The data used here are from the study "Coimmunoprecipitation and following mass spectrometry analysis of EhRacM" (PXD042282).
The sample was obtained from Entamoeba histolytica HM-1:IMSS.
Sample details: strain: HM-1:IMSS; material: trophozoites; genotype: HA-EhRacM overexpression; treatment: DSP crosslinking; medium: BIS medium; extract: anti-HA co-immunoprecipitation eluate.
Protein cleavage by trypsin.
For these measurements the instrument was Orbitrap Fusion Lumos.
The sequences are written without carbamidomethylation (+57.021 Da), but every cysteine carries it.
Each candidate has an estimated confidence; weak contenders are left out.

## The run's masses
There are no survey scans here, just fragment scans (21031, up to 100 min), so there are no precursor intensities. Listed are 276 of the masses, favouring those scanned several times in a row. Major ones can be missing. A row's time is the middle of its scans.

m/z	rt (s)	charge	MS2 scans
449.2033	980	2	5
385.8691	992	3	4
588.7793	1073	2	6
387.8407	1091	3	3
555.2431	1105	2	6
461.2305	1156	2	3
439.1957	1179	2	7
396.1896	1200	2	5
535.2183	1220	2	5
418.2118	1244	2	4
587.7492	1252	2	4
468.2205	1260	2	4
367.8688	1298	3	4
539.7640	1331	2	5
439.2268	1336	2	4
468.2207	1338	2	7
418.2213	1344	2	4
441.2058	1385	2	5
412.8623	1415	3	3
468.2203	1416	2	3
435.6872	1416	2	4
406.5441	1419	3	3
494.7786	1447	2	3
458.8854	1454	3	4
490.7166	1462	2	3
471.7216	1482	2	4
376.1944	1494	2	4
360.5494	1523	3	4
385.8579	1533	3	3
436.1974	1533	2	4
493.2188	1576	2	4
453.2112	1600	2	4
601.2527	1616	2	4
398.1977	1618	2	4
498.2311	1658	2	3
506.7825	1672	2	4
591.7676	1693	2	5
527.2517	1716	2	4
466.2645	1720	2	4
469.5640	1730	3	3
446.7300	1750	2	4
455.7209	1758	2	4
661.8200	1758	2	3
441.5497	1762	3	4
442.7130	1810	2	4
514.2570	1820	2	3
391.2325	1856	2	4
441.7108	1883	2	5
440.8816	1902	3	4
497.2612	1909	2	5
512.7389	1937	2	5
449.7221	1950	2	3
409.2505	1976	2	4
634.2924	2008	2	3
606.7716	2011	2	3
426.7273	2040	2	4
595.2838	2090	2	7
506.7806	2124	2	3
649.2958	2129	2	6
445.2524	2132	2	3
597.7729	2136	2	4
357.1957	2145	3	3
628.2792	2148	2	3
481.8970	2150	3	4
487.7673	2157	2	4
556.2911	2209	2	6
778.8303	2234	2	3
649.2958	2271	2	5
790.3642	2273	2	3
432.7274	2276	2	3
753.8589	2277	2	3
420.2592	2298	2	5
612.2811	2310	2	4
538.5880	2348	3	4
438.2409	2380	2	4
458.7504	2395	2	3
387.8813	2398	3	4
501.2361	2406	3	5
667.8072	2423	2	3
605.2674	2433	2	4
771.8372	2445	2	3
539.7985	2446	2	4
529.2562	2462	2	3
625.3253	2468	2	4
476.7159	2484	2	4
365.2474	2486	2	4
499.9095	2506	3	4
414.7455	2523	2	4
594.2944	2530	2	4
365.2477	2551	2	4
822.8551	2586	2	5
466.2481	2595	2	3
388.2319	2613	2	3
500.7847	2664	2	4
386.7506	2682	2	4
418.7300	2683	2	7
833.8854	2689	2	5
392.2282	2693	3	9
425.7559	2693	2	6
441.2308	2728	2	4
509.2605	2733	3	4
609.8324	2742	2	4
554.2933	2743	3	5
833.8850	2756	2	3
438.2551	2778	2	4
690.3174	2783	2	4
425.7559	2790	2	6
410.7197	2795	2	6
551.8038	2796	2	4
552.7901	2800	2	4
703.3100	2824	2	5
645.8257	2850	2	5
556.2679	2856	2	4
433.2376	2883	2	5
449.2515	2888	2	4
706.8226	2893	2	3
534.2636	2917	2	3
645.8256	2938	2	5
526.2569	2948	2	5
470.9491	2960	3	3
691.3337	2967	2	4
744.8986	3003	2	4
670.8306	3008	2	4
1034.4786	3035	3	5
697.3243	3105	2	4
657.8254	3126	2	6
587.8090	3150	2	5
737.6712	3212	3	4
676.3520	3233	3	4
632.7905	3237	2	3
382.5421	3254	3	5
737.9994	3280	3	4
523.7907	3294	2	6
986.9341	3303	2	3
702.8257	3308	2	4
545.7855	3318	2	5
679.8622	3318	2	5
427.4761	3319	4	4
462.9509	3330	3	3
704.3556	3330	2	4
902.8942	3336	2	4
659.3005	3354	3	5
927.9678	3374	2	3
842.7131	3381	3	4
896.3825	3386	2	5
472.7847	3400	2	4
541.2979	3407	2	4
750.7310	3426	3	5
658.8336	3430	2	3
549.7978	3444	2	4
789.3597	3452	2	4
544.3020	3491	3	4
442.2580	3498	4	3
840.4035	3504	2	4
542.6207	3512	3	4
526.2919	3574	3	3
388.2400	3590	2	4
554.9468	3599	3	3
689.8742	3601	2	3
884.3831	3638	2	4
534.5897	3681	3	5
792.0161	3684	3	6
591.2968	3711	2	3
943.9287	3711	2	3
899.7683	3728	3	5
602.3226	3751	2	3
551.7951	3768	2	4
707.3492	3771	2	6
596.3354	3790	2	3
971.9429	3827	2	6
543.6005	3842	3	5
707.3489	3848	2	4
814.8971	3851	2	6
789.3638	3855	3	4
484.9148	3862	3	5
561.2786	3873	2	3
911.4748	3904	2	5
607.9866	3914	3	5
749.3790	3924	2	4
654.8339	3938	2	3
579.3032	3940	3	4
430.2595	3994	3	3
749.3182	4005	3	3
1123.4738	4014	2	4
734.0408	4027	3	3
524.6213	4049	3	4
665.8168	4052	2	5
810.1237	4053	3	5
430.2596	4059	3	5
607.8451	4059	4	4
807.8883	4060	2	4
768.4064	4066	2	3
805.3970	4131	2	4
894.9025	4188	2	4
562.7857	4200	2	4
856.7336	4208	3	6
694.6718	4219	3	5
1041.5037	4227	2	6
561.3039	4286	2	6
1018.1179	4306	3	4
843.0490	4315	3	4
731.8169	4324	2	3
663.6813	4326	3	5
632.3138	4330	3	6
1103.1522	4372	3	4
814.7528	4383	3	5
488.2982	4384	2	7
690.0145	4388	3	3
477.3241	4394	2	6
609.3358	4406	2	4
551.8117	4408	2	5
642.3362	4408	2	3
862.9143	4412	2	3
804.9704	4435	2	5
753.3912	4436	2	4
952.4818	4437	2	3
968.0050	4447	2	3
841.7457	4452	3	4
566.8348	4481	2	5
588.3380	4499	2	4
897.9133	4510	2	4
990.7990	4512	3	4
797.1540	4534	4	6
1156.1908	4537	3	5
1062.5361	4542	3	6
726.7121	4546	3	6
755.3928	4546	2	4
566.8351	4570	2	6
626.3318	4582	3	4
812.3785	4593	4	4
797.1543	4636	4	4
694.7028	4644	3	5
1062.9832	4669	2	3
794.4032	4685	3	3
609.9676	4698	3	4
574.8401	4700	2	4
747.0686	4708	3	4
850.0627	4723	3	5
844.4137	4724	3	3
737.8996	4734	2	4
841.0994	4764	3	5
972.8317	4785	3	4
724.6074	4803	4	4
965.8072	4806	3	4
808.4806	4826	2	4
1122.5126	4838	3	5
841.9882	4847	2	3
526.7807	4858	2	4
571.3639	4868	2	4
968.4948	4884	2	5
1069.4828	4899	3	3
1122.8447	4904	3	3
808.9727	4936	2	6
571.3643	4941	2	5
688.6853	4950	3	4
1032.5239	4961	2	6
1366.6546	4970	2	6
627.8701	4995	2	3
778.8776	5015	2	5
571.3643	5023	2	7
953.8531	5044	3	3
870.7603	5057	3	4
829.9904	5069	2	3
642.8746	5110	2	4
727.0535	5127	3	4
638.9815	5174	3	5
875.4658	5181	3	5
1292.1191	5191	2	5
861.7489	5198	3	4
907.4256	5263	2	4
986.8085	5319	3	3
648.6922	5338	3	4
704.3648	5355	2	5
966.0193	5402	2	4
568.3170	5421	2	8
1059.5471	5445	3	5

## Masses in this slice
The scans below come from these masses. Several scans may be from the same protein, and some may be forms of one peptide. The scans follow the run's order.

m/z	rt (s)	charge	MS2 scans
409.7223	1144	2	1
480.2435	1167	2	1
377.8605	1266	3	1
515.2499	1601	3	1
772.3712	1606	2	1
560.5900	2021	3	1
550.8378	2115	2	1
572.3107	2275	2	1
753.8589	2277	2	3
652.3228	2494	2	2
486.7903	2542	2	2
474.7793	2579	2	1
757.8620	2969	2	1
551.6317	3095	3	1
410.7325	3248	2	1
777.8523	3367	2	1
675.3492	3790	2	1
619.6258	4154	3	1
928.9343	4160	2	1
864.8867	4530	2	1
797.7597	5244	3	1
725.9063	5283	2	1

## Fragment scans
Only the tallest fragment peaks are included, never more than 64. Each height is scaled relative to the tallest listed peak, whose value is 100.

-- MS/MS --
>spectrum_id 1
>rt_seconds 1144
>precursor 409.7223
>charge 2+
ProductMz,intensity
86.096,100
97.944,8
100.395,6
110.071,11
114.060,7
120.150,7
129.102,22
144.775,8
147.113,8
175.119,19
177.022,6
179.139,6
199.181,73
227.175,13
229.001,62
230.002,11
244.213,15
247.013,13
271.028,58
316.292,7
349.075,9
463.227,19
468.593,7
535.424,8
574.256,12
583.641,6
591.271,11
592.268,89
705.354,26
Fragment ions: {"immonium L/I": 86.096, "y1": 175.119, "a2": 199.181, "b2": 227.175, "y4": 463.227, "y5-H2O": 574.256, "y5": 592.268, "y6": 705.354}
Peptide candidates:
- LIENSSR (confident)

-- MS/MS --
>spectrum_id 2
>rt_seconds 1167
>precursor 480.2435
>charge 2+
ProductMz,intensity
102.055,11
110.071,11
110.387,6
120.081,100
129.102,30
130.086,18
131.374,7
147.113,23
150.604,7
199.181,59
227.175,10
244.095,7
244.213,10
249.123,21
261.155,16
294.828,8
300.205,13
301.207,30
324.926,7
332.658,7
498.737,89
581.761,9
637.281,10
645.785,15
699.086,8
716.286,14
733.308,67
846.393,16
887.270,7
Fragment ions: {"immonium E": 102.055, "y1-H2O": 129.102, "y1-NH3": 130.086, "y1": 147.113, "a2": 199.181, "b2": 227.175, "y2": 261.155, "y6-NH3": 716.286, "y6": 733.308, "y7": 846.393}
Peptide candidates:
- LINENDNK (confident)

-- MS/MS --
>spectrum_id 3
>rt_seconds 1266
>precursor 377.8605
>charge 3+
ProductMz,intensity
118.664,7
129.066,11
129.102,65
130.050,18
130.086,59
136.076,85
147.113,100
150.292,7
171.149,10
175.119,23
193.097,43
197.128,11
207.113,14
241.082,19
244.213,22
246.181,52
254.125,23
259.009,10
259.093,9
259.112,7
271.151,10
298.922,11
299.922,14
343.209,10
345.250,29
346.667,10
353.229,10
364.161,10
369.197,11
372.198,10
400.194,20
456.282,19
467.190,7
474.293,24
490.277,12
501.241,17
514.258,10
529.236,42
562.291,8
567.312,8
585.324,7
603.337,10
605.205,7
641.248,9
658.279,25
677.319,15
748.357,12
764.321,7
Fragment ions: {"y1-H2O": 129.102, "y1-NH3": 130.086, "y1": 147.113, "internal EE-H2O": 241.082, "y2": 246.181, "b2-NH3": 254.125, "internal EE": 259.093, "b2": 271.151, "y3": 345.250, "a3": 372.198, "b3": 400.194, "y4-H2O": 456.282, "y4": 474.293, "a4": 501.241, "b4": 529.236, "y5-H2O": 585.324, "y5": 603.337, "b5-NH3": 641.248, "b5": 658.279}
Peptide candidates:
- NREEEEVVK (confident)

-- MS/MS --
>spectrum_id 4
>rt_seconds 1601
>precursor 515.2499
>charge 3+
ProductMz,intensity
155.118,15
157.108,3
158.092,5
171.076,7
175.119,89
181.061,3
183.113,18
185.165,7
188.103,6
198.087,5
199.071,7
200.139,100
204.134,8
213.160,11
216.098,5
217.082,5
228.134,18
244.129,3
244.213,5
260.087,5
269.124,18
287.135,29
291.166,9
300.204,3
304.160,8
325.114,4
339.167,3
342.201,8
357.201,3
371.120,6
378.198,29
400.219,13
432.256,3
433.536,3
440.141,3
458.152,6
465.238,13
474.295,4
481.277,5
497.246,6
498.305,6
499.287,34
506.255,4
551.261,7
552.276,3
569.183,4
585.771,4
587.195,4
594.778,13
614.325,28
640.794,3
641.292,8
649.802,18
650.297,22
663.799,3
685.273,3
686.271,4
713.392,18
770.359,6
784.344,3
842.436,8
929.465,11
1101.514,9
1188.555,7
Fragment ions: {"internal QS-CO": 188.103, "internal QS-H2O": 198.087, "internal SE-H2O": 199.071, "a2": 200.139, "y2": 204.134, "internal QS": 216.098, "internal SE": 217.082, "b2": 228.134, "internal SGD": 260.087, "y3": 291.166, "b3-NH3": 339.167, "y7(2+)": 357.201, "y4": 378.198, "y9(2+)": 465.238, "y5-H2O": 497.246, "y11(2+)": 551.261, "y12-H2O(2+)": 585.771, "y12(2+)": 594.778, "y6": 614.325, "y13-H2O(2+)": 649.802, "y13-NH3(2+)": 650.297, "b7-NH3": 685.273, "y7": 713.392, "y8": 842.436, "y9": 929.465, "y11": 1101.514, "y12": 1188.555}
Peptide candidates:
- NIQSGDSEVVHSSGK (confident)

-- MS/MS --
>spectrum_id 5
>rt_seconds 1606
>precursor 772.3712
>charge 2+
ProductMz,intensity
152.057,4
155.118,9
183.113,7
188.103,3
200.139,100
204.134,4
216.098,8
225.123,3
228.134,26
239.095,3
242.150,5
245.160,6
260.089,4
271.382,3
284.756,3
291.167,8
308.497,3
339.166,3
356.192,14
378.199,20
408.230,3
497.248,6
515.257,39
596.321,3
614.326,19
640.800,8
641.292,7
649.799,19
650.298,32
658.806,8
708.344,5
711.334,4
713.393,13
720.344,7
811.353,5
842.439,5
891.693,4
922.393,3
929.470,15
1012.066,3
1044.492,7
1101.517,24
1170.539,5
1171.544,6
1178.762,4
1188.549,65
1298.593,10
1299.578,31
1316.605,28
The same neutral mass as scan 4, in a different charge state and at about the same time. Shared peaks include that scan's y3, y4, y6, y7, y8, y9, y11 and y12.
Fragment ions: {"internal QS-CO": 188.103, "a2": 200.139, "y2": 204.134, "internal QS": 216.098, "b2": 228.134, "internal IQ": 242.150, "internal SGD": 260.089, "y3": 291.167, "b3-NH3": 339.166, "b3": 356.192, "y4": 378.199, "y5-H2O": 497.248, "y5": 515.257, "y6-H2O": 596.321, "y6": 614.326, "y13-H2O(2+)": 649.799, "y13-NH3(2+)": 650.298, "y13(2+)": 658.806, "y7": 713.393, "y8": 842.439, "y9": 929.470, "y10": 1044.492, "y11": 1101.517, "y12-H2O": 1170.539, "y12-H2O iso1": 1171.544, "y12": 1188.549, "y13-H2O": 1298.593, "y13-NH3": 1299.578, "y13": 1316.605}
Peptide candidates:
- NIQSGDSEVVHSSGK (confident)

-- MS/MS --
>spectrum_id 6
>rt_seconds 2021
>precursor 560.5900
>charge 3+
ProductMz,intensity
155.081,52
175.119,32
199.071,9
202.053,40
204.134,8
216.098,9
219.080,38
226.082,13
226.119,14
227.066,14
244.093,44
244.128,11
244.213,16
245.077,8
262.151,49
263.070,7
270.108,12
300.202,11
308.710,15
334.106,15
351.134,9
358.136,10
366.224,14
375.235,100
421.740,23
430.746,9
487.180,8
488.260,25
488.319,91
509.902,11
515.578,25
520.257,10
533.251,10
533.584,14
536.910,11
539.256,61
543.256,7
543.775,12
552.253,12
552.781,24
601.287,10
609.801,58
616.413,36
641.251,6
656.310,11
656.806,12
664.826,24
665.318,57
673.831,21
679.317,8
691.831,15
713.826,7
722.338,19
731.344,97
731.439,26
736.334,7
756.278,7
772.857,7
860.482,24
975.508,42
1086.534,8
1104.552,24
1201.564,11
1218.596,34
Fragment ions: {"b2-CH4SO": 155.081, "y1": 175.119, "internal DQ-CO": 216.098, "b2": 219.080, "internal ED-H2O": 227.066, "internal DQ": 244.093, "internal DK": 244.128, "internal ED": 245.077, "y2": 262.151, "internal M[+15.9949]D": 263.070, "b3-CH4SO": 270.108, "y5(2+)": 308.710, "b3": 334.106, "internal DQN": 358.136, "y6(2+)": 366.224, "y3": 375.235, "y7-H2O(2+)": 421.740, "y7(2+)": 430.746, "internal DQNE": 487.180, "y8(2+)": 488.260, "y4": 488.319, "y13(3+)": 536.910, "parent-CH4SO(3+)": 539.256, "y9-H2O(2+)": 543.775, "y9(2+)": 552.781, "y10-NH3(2+)": 601.287, "y10(2+)": 609.801, "y5": 616.413, "b6-CH4SO": 641.251, "y11-H2O(2+)": 664.826, "y11-NH3(2+)": 665.318, "y11(2+)": 673.831, "y12-H2O(2+)": 722.338, "y12(2+)": 731.344, "y6": 731.439, "b7-CH4SO": 756.278, "y7": 860.482, "y8": 975.508, "y9-H2O": 1086.534, "y9": 1104.552, "y10-NH3": 1201.564, "y10": 1218.596}
Peptide candidates:
- AM[+15.9949]DQNEDEDKIISR (confident)

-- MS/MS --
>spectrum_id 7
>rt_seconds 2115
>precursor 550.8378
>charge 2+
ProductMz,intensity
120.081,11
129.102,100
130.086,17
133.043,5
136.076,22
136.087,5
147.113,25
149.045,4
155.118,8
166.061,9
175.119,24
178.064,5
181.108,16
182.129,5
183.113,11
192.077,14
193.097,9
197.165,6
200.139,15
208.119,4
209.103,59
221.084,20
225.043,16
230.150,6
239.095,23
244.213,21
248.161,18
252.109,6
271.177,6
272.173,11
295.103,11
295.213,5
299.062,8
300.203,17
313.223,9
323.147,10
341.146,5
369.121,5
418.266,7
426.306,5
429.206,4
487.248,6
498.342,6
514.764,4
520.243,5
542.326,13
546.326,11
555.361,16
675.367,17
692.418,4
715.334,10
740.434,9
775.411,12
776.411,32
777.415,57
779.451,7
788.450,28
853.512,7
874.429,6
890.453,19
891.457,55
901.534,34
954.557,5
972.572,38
Fragment ions: {"y1-H2O": 129.102, "y1-NH3": 130.086, "y1": 147.113, "b2-H2O": 182.129, "b2-NH3": 183.113, "b2": 200.139, "y2-H2O": 230.150, "y2": 248.161, "b3-H2O": 295.213, "b3": 313.223, "y4": 418.266, "b4": 426.306, "parent-NH3(2+)": 542.326, "y5": 546.326, "y6": 675.367, "b7": 740.434, "y7": 788.450, "b8": 853.512, "y8": 901.534, "b9": 954.557, "y9": 972.572}
Peptide candidates:
- KAILEQGITK (confident)

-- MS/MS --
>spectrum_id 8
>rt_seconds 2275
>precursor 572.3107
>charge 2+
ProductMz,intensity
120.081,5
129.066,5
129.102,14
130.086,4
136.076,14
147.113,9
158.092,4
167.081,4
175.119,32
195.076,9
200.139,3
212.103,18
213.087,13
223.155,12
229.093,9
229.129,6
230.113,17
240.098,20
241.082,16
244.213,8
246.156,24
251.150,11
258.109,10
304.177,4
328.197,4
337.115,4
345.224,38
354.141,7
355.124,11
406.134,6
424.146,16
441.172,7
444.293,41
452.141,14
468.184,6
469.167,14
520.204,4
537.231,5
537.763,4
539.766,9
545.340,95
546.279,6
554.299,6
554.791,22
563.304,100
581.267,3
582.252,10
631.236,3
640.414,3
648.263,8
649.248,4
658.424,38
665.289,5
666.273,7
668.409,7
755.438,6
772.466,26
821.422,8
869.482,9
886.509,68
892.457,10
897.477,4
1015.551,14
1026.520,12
Fragment ions: {"y1-NH3": 158.092, "y1": 175.119, "internal NN": 229.093, "y2-NH3": 229.129, "a2": 230.113, "b2-H2O": 240.098, "b2-NH3": 241.082, "y2": 246.156, "b2": 258.109, "y3-NH3": 328.197, "y3": 345.224, "b3-H2O": 354.141, "b3-NH3": 355.124, "y4": 444.293, "b4-H2O": 468.184, "b4-NH3": 469.167, "y5": 545.340, "parent-H2O(2+)": 563.304, "b5-H2O": 581.267, "b5-NH3": 582.252, "y6-H2O": 640.414, "y6": 658.424, "y7-NH3": 755.438, "y7": 772.466, "y8-NH3": 869.482, "y8": 886.509, "y9": 1015.551}
Peptide candidates:
- QENNLTVVAR (confident)

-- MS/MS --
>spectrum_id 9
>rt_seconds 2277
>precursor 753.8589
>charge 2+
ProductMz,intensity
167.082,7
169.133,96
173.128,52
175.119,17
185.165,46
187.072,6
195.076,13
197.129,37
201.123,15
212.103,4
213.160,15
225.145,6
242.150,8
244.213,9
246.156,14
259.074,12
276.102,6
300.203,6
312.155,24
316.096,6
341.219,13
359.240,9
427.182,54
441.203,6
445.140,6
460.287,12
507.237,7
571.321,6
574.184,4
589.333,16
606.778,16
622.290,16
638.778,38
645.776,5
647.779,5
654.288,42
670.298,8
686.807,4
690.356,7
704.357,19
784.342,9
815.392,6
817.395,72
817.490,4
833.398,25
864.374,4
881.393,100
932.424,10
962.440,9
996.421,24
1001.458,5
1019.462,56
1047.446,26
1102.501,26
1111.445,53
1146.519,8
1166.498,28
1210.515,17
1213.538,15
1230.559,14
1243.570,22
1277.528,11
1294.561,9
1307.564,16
Fragment ions: {"y1": 175.119, "a2": 185.165, "b2": 213.160, "y2": 246.156, "b3": 341.219, "y3": 359.240, "y4": 460.287, "y5-H2O": 571.321, "y5": 589.333, "y11-H2O(2+)": 638.778, "y11(2+)": 647.779, "y6": 704.357, "y7-H2O": 815.392, "y7": 833.398, "y8": 962.440, "y9-H2O": 1001.458, "y9": 1019.462, "y10-CH4SO": 1102.501, "y10": 1166.498, "y11-CH4SO": 1230.559, "y11-NH3": 1277.528, "y11": 1294.561}
Peptide candidates:
- VIQM[+15.9949]GEEDETLAR (confident)
Likely also present: TVPVDDPNYNM[+15.9949]AR (2+), giving b2 201.123, y4 507.237, y5 670.298, y6 784.342, y7 881.393, y8 996.421, y9 1111.445, y10 1210.515, y11 1307.564

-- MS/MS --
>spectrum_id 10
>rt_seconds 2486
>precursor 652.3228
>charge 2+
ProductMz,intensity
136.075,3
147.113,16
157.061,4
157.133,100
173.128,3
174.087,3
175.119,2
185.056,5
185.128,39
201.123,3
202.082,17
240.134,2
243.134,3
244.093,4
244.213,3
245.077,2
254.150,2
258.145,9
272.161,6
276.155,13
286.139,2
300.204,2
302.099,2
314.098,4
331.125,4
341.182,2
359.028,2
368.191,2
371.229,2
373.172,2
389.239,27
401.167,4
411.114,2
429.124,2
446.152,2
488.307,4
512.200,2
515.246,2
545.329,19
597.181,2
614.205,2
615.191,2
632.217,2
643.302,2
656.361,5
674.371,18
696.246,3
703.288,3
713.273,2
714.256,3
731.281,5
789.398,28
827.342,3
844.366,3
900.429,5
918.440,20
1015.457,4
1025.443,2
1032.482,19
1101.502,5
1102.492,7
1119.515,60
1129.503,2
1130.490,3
Fragment ions: {"y1": 147.113, "a2": 157.133, "internal LS-CO": 173.128, "internal SN-CO": 174.087, "b2": 185.128, "internal LS": 201.123, "internal SN": 202.082, "internal LE": 243.134, "internal NE": 244.093, "internal ED": 245.077, "b3-H2O": 254.150, "y2-H2O": 258.145, "b3": 272.161, "y2": 276.155, "internal EGV": 286.139, "internal DEG": 302.099, "internal SNE": 331.125, "b4-H2O": 368.191, "y3-H2O": 371.229, "y3": 389.239, "internal DEGV": 401.167, "internal SNED": 446.152, "y4": 488.307, "b5": 515.246, "y5": 545.329, "y6-H2O": 656.361, "y6": 674.371, "y7": 789.398, "y8-H2O": 900.429, "y8": 918.440, "y9-NH3": 1015.457, "y9": 1032.482, "y10-H2O": 1101.502, "y10-NH3": 1102.492, "y10": 1119.515}
Peptide candidates:
- ALSNEDEGVLEK (confident)

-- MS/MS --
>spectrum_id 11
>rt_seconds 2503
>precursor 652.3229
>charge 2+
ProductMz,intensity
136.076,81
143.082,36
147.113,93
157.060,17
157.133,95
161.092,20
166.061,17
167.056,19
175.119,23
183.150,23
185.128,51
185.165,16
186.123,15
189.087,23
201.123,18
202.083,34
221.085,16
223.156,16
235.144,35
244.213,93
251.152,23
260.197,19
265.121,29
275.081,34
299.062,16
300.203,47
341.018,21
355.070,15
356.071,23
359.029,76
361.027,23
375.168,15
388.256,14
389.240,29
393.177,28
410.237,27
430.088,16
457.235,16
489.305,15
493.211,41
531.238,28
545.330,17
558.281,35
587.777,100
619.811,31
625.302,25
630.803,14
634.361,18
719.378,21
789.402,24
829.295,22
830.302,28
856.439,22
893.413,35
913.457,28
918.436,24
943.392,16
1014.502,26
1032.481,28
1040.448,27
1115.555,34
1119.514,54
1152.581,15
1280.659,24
The same precursor as scan 10 and at about the same time. Recurring here: scan 10's b2, y1, y3, y5, y7, y8, y9 and y10.
Fragment ions: {"y1": 147.113, "a2": 157.133, "b2": 185.128, "y3": 389.240, "y5": 545.330, "y7": 789.402, "y8": 918.436, "y9": 1032.481, "y10": 1119.514}
Peptide candidates:
- ALSNEDEGVLEK (confident)

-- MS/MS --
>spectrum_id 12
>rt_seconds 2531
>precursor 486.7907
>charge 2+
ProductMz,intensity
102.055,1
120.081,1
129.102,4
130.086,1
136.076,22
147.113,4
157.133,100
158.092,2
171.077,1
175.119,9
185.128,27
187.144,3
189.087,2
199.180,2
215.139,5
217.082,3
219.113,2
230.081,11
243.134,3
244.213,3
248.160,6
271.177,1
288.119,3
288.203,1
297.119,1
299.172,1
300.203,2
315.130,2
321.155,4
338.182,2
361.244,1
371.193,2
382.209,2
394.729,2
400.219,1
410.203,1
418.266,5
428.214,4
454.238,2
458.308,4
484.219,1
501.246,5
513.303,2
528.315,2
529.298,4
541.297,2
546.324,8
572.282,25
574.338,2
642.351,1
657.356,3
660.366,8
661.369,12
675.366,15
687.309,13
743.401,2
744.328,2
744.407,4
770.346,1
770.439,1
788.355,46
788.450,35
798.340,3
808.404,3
Relative to scan 7, this peptide measures about 128.09 Da lighter. Recurring here: that scan's y1, y2, y4, y5, y6 and y7. Shifted by that mass: scan 7's b3 to 185.128 (b2 here).
Fragment ions: {"immonium E": 102.055, "y1-H2O": 129.102, "y1-NH3": 130.086, "y1": 147.113, "a2": 157.133, "b2": 185.128, "internal IT-CO": 187.144, "internal IT": 215.139, "internal LE": 243.134, "y2": 248.160, "internal EQG-H2O": 297.119, "internal QGI": 299.172, "internal EQG": 315.130, "y3": 361.244, "internal LEQ": 371.193, "y7(2+)": 394.729, "internal QGIT": 400.219, "y4": 418.266, "internal LEQG": 428.214, "y5-H2O": 528.315, "y5-NH3": 529.298, "y5": 546.324, "y6-H2O": 657.356, "y6": 675.366, "y7-H2O": 770.439, "y7": 788.450}
Peptide candidates:
- AILEQGITK (confident)

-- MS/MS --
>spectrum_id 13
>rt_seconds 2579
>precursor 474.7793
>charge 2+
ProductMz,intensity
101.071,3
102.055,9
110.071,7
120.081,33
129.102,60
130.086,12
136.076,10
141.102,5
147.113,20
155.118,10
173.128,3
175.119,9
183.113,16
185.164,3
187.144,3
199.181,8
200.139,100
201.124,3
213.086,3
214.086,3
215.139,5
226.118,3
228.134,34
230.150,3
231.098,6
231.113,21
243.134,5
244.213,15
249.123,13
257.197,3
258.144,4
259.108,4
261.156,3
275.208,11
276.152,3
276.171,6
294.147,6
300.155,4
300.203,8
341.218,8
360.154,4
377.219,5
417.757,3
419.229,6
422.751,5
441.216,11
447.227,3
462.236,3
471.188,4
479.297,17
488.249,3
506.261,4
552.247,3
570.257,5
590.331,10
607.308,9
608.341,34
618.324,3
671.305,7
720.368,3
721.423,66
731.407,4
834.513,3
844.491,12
Fragment ions: {"immonium E": 102.055, "immonium F": 120.081, "y1-H2O": 129.102, "y1-NH3": 130.086, "y1": 147.113, "a2": 200.139, "internal IE-CO": 215.139, "b2": 228.134, "internal IE": 243.134, "y2-H2O": 257.197, "y2": 275.208, "internal FK": 276.171, "internal IEG": 300.155, "b3": 341.218, "y7(2+)": 417.757, "internal IEGF": 447.227, "internal EGFK": 462.236, "y4": 479.297, "y5-H2O": 590.331, "y5": 608.341, "y6": 721.423, "y7": 834.513}
Peptide candidates:
- NLIEGFKK (confident)

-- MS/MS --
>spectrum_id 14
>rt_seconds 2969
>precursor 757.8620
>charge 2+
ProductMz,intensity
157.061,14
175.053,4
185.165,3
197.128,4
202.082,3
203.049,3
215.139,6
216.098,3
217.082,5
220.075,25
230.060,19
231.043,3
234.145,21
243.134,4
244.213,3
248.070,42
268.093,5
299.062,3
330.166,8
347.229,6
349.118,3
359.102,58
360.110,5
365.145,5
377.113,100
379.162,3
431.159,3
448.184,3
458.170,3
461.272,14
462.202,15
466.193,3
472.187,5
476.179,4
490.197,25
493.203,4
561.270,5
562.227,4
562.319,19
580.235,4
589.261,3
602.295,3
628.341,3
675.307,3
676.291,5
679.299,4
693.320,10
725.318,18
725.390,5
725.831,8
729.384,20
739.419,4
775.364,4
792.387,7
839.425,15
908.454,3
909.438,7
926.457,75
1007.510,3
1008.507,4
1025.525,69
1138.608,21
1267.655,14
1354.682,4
Fragment ions: {"internal SN": 202.082, "internal EI-CO": 215.139, "internal TN": 216.098, "internal SE": 217.082, "a2": 220.075, "b2-H2O": 230.060, "y2": 234.145, "internal EI": 243.134, "b2": 248.070, "internal SEI": 330.166, "y3": 347.229, "a3": 349.118, "b3-H2O": 359.102, "internal SNY": 365.145, "b3": 377.113, "internal NYT": 379.162, "y4": 461.272, "a4": 462.202, "internal SNYT": 466.193, "b4-H2O": 472.187, "b4": 490.197, "internal NYTN": 493.203, "a5": 561.270, "y5": 562.319, "b5": 589.261, "b6": 676.291, "y6": 725.390, "y7": 839.425, "y8-H2O": 908.454, "y8-NH3": 909.438, "y8": 926.457, "y9-H2O": 1007.510, "y9-NH3": 1008.507, "y9": 1025.525, "y10": 1138.608, "y11": 1267.655, "y12": 1354.682}
Peptide candidates:
- CSEIVSNYTNISK (confident)

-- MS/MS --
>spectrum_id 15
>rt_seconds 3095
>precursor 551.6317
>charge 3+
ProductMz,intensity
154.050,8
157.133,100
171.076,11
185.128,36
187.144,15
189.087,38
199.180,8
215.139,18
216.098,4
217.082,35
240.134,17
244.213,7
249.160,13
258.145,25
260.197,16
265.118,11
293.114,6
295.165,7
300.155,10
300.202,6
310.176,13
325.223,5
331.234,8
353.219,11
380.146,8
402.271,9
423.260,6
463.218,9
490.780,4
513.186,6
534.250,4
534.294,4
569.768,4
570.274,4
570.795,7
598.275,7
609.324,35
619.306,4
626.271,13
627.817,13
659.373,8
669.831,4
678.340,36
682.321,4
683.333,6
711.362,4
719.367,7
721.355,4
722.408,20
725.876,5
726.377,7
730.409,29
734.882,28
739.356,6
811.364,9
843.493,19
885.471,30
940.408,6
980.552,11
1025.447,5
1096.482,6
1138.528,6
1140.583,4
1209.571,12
Fragment ions: {"a2": 157.133, "b2": 185.128, "internal LT-CO": 187.144, "internal LT": 215.139, "internal TN": 216.098, "y2": 260.197, "y3": 331.234, "y4": 402.271, "y9(2+)": 490.780, "internal TNCH": 513.186, "y10(2+)": 570.795, "y11-NH3(2+)": 619.306, "y11(2+)": 627.817, "y6": 659.373, "y12-NH3(2+)": 669.831, "y12(2+)": 678.340, "y13-H2O(2+)": 725.876, "y13-H2O(2+) iso1": 726.377, "y7": 730.409, "y13(2+)": 734.882, "y8": 843.493, "y9": 980.552, "y10": 1140.583}
Peptide candidates:
- ALLTNCHIAQEAAIK (confident)
Likely also present: SEYIGEIYK (2+), giving b2 217.082, y2 310.176, b3 380.146, y3 423.260, y5 609.324, y6 722.408, y7 885.471

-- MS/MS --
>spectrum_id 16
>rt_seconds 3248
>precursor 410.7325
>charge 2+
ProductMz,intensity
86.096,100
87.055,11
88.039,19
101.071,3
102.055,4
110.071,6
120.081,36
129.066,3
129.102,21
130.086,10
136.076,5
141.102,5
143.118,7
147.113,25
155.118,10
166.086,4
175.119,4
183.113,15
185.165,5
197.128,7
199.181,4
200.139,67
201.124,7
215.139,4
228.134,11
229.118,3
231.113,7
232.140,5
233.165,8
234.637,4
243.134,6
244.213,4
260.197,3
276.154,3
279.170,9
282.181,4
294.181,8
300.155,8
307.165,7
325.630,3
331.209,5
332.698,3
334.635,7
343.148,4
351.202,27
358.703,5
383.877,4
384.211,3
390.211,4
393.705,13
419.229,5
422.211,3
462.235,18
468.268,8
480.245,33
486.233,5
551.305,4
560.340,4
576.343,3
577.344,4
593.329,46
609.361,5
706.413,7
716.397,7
Against scan 13, this peptide measures about 128.09 Da lighter. Recurring here: that scan's b2 and y1. Shifted by that mass: scan 13's y4 to 351.202 (y3 here), y5 to 480.245 (y4 here), y6 to 593.329 (y5 here), y7 to 706.413 (y6 here).
Fragment ions: {"immonium L/I": 86.096, "a1": 87.055, "immonium E": 102.055, "immonium F": 120.081, "y1-H2O": 129.102, "y1-NH3": 130.086, "y1": 147.113, "a2": 200.139, "internal IE-CO": 215.139, "b2": 228.134, "internal IE": 243.134, "y2": 294.181, "internal IEG": 300.155, "y3": 351.202, "y4-H2O": 462.235, "y4": 480.245, "y5": 593.329, "y6": 706.413}
Peptide candidates:
- NLIEGFK (confident)

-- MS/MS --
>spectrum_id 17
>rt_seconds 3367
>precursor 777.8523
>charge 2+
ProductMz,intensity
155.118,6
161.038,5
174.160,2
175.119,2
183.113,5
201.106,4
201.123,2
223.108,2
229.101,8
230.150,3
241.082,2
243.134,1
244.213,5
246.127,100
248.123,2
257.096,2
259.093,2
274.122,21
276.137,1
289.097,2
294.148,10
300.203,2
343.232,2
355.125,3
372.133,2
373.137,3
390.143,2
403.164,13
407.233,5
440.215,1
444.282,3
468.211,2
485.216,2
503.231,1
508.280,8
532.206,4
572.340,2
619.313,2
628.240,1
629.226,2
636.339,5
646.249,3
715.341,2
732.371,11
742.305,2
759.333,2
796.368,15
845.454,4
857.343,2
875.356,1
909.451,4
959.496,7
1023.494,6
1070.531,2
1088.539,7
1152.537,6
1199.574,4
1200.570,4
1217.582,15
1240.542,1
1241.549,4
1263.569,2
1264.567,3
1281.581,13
Fragment ions: {"y2-CH4SO": 230.150, "internal EE-H2O": 241.082, "internal IE": 243.134, "a2": 246.127, "internal EE": 259.093, "b2": 274.122, "y2-H2O": 276.137, "internal CQ": 289.097, "y2": 294.148, "y3-CH4SO": 343.232, "internal EEN-H2O": 355.125, "internal CQT-H2O": 372.133, "internal EEN": 373.137, "internal CQT": 390.143, "b3": 403.164, "y3": 407.233, "y4-CH4SO": 444.282, "internal ICQT": 503.231, "y4": 508.280, "b4": 532.206, "y5-CH4SO": 572.340, "y5-NH3": 619.313, "b5-H2O": 628.240, "b5-NH3": 629.226, "y5": 636.339, "b5": 646.249, "y6-CH4SO": 732.371, "b6-NH3": 742.305, "b6": 759.333, "y6": 796.368, "y7-CH4SO": 845.454, "y7": 909.451, "y8-CH4SO": 959.496, "y8": 1023.494, "y9-CH4SO": 1088.539, "y9": 1152.537, "y10-CH4SO": 1217.582, "y10-H2O": 1263.569, "y10-H2O iso1": 1264.567, "y10": 1281.581}
Peptide candidates:
- CIEENICQTLM[+15.9949]K (confident)

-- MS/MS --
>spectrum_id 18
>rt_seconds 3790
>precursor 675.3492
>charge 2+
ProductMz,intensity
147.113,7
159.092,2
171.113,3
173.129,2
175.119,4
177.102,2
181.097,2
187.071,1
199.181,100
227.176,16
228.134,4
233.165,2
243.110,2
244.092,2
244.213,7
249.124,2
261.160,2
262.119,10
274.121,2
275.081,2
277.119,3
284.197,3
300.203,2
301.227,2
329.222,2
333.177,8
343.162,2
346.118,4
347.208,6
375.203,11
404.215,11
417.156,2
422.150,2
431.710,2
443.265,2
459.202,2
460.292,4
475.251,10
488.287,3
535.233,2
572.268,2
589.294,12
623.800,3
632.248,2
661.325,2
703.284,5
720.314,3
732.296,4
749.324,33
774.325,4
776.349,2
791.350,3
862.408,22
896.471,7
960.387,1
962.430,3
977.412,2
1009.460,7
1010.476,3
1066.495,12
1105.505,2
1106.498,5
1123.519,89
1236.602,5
Fragment ions: {"y1": 147.113, "internal IG": 171.113, "internal GE": 187.071, "a2": 199.181, "b2": 227.176, "internal IGG": 228.134, "internal FL-CO": 233.165, "internal FL": 261.160, "internal GGF": 262.119, "internal LC": 274.121, "internal CN": 275.081, "b3": 284.197, "y3": 333.177, "internal CNA": 346.118, "internal IGGF": 375.203, "y4": 404.215, "internal CNAA": 417.156, "y8(2+)": 431.710, "internal LCNA": 459.202, "a5": 460.292, "y5": 475.251, "b5": 488.287, "internal FLCN": 535.233, "y6-NH3": 572.268, "y6": 589.294, "y7-NH3": 732.296, "y7": 749.324, "y8": 862.408, "y10": 1066.495, "y11-H2O": 1105.505, "y11-NH3": 1106.498, "y11": 1123.519, "y12": 1236.602}
Peptide candidates:
- LIGGFLCNAAGEK (confident)

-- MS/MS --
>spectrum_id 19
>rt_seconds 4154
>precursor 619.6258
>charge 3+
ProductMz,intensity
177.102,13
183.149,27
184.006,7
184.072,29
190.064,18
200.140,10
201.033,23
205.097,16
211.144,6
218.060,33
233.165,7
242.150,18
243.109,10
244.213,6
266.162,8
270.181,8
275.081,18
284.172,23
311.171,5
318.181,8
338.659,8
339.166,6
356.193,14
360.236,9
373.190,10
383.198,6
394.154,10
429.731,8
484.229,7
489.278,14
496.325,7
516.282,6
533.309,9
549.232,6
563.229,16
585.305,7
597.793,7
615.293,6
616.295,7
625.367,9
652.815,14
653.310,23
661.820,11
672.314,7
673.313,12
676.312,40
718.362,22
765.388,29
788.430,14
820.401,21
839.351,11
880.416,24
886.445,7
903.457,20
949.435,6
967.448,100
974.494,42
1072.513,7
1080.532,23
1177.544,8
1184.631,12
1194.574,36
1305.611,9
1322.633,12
Fragment ions: {"internal GF-CO": 177.102, "a2": 190.064, "internal GF": 205.097, "b2": 218.060, "internal LQ": 242.150, "internal QN": 243.109, "b3": 275.081, "internal GFL": 318.181, "internal LQN": 356.193, "y3": 360.236, "y6(2+)": 383.198, "y8(2+)": 484.229, "y4": 489.278, "y10(2+)": 597.793, "y11-H2O(2+)": 652.815, "y11-NH3(2+)": 653.310, "y11(2+)": 661.820, "y12(2+)": 718.362, "y6": 765.388, "y14(2+)": 820.401, "y7": 880.416, "y8-H2O": 949.435, "y8": 967.448, "y9": 1080.532, "y10-NH3": 1177.544, "y10": 1194.574, "y11-NH3": 1305.611, "y11": 1322.633}
Peptide candidates:
- GCGFLQNISDFEEGRK (confident)

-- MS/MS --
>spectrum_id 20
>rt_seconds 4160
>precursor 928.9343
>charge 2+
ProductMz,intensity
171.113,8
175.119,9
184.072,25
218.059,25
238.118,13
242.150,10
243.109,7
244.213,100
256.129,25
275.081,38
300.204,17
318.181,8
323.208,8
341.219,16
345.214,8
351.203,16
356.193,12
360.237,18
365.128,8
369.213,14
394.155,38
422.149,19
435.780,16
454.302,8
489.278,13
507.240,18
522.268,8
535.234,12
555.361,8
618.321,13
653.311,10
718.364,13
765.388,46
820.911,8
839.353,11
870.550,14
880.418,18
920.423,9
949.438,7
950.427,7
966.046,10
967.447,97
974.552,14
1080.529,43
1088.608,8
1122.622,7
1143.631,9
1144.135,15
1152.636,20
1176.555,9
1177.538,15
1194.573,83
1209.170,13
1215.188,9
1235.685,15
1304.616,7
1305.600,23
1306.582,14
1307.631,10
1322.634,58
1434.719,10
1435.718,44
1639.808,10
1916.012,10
Same neutral mass as scan 19, in a different charge state and at about the same time. Recurring here: scan 19's y4, y6, y7, y8, y9, y10, y11 and y12(2+).
Fragment ions: {"b2": 218.059, "internal LQ": 242.150, "internal QN": 243.109, "b3": 275.081, "internal GFL": 318.181, "internal LQN": 356.193, "y3": 360.237, "internal CGF": 365.128, "a4": 394.155, "b4": 422.149, "y4": 489.278, "a5": 507.240, "b5": 535.234, "y5": 618.321, "y11-NH3(2+)": 653.311, "y12(2+)": 718.364, "y6": 765.388, "y7": 880.418, "parent-NH3(2+)": 920.423, "y8-H2O": 949.438, "y8-NH3": 950.427, "y8": 967.447, "y9": 1080.529, "y10-H2O": 1176.555, "y10-NH3": 1177.538, "y10": 1194.573, "y11-H2O": 1304.616, "y11-NH3": 1305.600, "y11": 1322.634, "y12": 1435.718, "y14": 1639.808}
Peptide candidates:
- GCGFLQNISDFEEGRK (confident)

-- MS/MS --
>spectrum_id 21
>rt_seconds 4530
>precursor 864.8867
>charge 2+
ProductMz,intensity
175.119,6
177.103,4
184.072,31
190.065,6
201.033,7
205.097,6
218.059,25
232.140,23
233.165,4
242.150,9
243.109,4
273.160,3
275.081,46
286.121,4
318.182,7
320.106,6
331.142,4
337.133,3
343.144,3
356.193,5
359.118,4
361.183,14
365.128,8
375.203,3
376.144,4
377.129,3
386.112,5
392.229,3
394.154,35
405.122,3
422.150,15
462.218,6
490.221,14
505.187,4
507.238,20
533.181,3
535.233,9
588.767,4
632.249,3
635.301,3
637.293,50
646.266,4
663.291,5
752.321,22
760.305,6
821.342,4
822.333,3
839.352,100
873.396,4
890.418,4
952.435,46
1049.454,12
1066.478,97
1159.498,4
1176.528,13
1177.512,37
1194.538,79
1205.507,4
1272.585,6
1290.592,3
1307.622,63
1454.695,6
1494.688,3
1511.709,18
Compared with scan 20, this peptide measures about 128.10 Da lighter. The peaks in common include scan 20's b2, b3, b4 and b5. Moved by the same mass: scan 20's y3 to 232.140 (y2 here), y4 to 361.183 (y3 here), y5 to 490.221 (y4 here), y6 to 637.293 (y5 here), y7 to 752.321 (y6 here).
Fragment ions: {"y1": 175.119, "internal GF-CO": 177.103, "a2": 190.065, "internal GF": 205.097, "b2": 218.059, "y2": 232.140, "internal LQ": 242.150, "internal QN": 243.109, "b3": 275.081, "internal GFL": 318.182, "internal LQN": 356.193, "y3": 361.183, "internal CGF": 365.128, "a4": 394.154, "b4": 422.150, "y4": 490.221, "a5": 507.238, "b5": 535.233, "y10-H2O(2+)": 588.767, "a6": 635.301, "y5": 637.293, "b6-NH3": 646.266, "b6": 663.291, "y6": 752.321, "b7-NH3": 760.305, "y7-H2O": 821.342, "y7-NH3": 822.333, "y7": 839.352, "b8-NH3": 873.396, "b8": 890.418, "y8": 952.435, "y9-NH3": 1049.454, "y9": 1066.478, "y10-H2O": 1176.528, "y10-NH3": 1177.512, "y10": 1194.538, "y11-NH3": 1290.592, "y11": 1307.622, "y12": 1454.695, "y13-NH3": 1494.688, "y13": 1511.709}
Peptide candidates:
- GCGFLQNISDFEEGR (confident)

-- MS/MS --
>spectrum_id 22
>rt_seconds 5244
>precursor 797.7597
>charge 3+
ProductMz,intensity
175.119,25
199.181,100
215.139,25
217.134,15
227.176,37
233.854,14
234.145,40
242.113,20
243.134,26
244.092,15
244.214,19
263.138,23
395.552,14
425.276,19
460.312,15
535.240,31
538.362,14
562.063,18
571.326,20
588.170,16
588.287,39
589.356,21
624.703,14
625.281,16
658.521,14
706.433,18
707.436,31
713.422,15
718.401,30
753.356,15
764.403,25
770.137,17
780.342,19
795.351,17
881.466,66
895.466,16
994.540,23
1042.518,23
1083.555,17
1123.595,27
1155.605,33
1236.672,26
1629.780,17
Fragment ions: {"a2": 199.181, "internal TI": 215.139, "b2": 227.176, "y2": 234.145, "internal IE": 243.134, "internal NE": 244.092, "y4": 460.312, "internal EIYE": 535.240, "y5": 589.356, "y6": 718.401, "y7": 881.466, "y8": 994.540, "b9": 1042.518, "y9": 1123.595, "b10": 1155.605, "y10": 1236.672}
Peptide candidates:
- LINENDNKTIIEIYEELISK (confident)

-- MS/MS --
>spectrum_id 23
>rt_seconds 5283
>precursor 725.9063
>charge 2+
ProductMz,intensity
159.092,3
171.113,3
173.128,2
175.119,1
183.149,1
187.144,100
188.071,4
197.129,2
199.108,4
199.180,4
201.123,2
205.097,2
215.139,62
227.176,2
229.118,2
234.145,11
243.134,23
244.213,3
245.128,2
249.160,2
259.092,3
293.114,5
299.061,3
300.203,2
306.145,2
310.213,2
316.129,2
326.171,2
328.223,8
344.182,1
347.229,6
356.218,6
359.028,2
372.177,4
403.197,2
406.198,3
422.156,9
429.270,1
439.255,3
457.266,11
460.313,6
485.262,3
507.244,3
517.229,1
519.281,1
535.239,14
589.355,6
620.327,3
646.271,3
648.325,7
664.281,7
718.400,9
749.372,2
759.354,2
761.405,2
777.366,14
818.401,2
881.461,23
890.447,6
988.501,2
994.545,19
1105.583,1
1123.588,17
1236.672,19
Compared with scan 22, this peptide measures about 940.46 Da lighter. The peaks in common include scan 22's y2, y4, y5, y6, y7, y8, y9 and y10. Moved by the same mass: scan 22's b10 to 215.139 (b2 here).
Fragment ions: {"internal IS-CO": 173.128, "a2": 187.144, "b2-H2O": 197.129, "internal II-CO": 199.180, "internal IS": 201.123, "b2": 215.139, "internal II": 227.176, "y2": 234.145, "internal IE": 243.134, "internal EE": 259.092, "internal YE": 293.114, "b3-H2O": 310.213, "b3": 328.223, "y3": 347.229, "internal IIE": 356.218, "internal EEL": 372.177, "internal EIY": 406.198, "internal YEE": 422.156, "a4": 429.270, "b4-H2O": 439.255, "b4": 457.266, "y4": 460.313, "internal EELI": 485.262, "internal IEIY": 519.281, "internal EIYE": 535.239, "y5": 589.355, "y6": 718.400, "y7": 881.461, "y8": 994.545, "y9-H2O": 1105.583, "y9": 1123.588, "y10": 1236.672}
Peptide candidates:
- TIIEIYEELISK (confident)

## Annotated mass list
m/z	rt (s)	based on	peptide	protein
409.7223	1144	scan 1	LIENSSR	Uncharacterized protein (C4LU42)
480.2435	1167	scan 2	LINENDNK	Uncharacterized protein (C4LU42)
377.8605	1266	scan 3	NREEEEVVK	Uncharacterized protein (C4LU42)
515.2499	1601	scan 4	NIQSGDSEVVHSSGK	Uncharacterized protein (C4LU42)
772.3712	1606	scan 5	NIQSGDSEVVHSSGK	Uncharacterized protein (C4LU42)
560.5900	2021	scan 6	AM[+15.9949]DQNEDEDKIISR	Uncharacterized protein (C4LU42)
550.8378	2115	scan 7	KAILEQGITK	Uncharacterized protein (C4LU42)
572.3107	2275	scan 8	QENNLTVVAR	Uncharacterized protein (C4LU42)
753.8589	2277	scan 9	VIQM[+15.9949]GEEDETLAR	Uncharacterized protein (C4LU42)
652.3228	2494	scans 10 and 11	ALSNEDEGVLEK	Uncharacterized protein (C4LU42)
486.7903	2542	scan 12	AILEQGITK	Uncharacterized protein (C4LU42)
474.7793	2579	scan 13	NLIEGFKK	Uncharacterized protein (C4LU42)
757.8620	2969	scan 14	CSEIVSNYTNISK	Uncharacterized protein (C4LU42)
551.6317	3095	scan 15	ALLTNCHIAQEAAIK	Uncharacterized protein (C4LU42)
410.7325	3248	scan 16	NLIEGFK	Uncharacterized protein (C4LU42)
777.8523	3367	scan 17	CIEENICQTLM[+15.9949]K	Uncharacterized protein (C4LU42)
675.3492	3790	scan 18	LIGGFLCNAAGEK	Uncharacterized protein (C4LU42)
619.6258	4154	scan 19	GCGFLQNISDFEEGRK	Uncharacterized protein (C4LU42)
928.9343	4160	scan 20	GCGFLQNISDFEEGRK	Uncharacterized protein (C4LU42)
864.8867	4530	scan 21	GCGFLQNISDFEEGR	Uncharacterized protein (C4LU42)
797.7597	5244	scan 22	LINENDNKTIIEIYEELISK	Uncharacterized protein (C4LU42)
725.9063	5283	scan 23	TIIEIYEELISK	Uncharacterized protein (C4LU42)

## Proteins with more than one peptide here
- Scans 1, 2, 3, 4, 5, 6, 7, 8, 9, 10, 11, 12, 13, 14, 15, 16, 17, 18, 19, 20, 21, 22 and 23: 20 peptides of Uncharacterized protein (EHI_068510, C4LU42). These scans cover residues 9-28, 42-68, 72-86, 179-204, 226-235, 242-260, 298-310 and 346-401 of its 744 residues.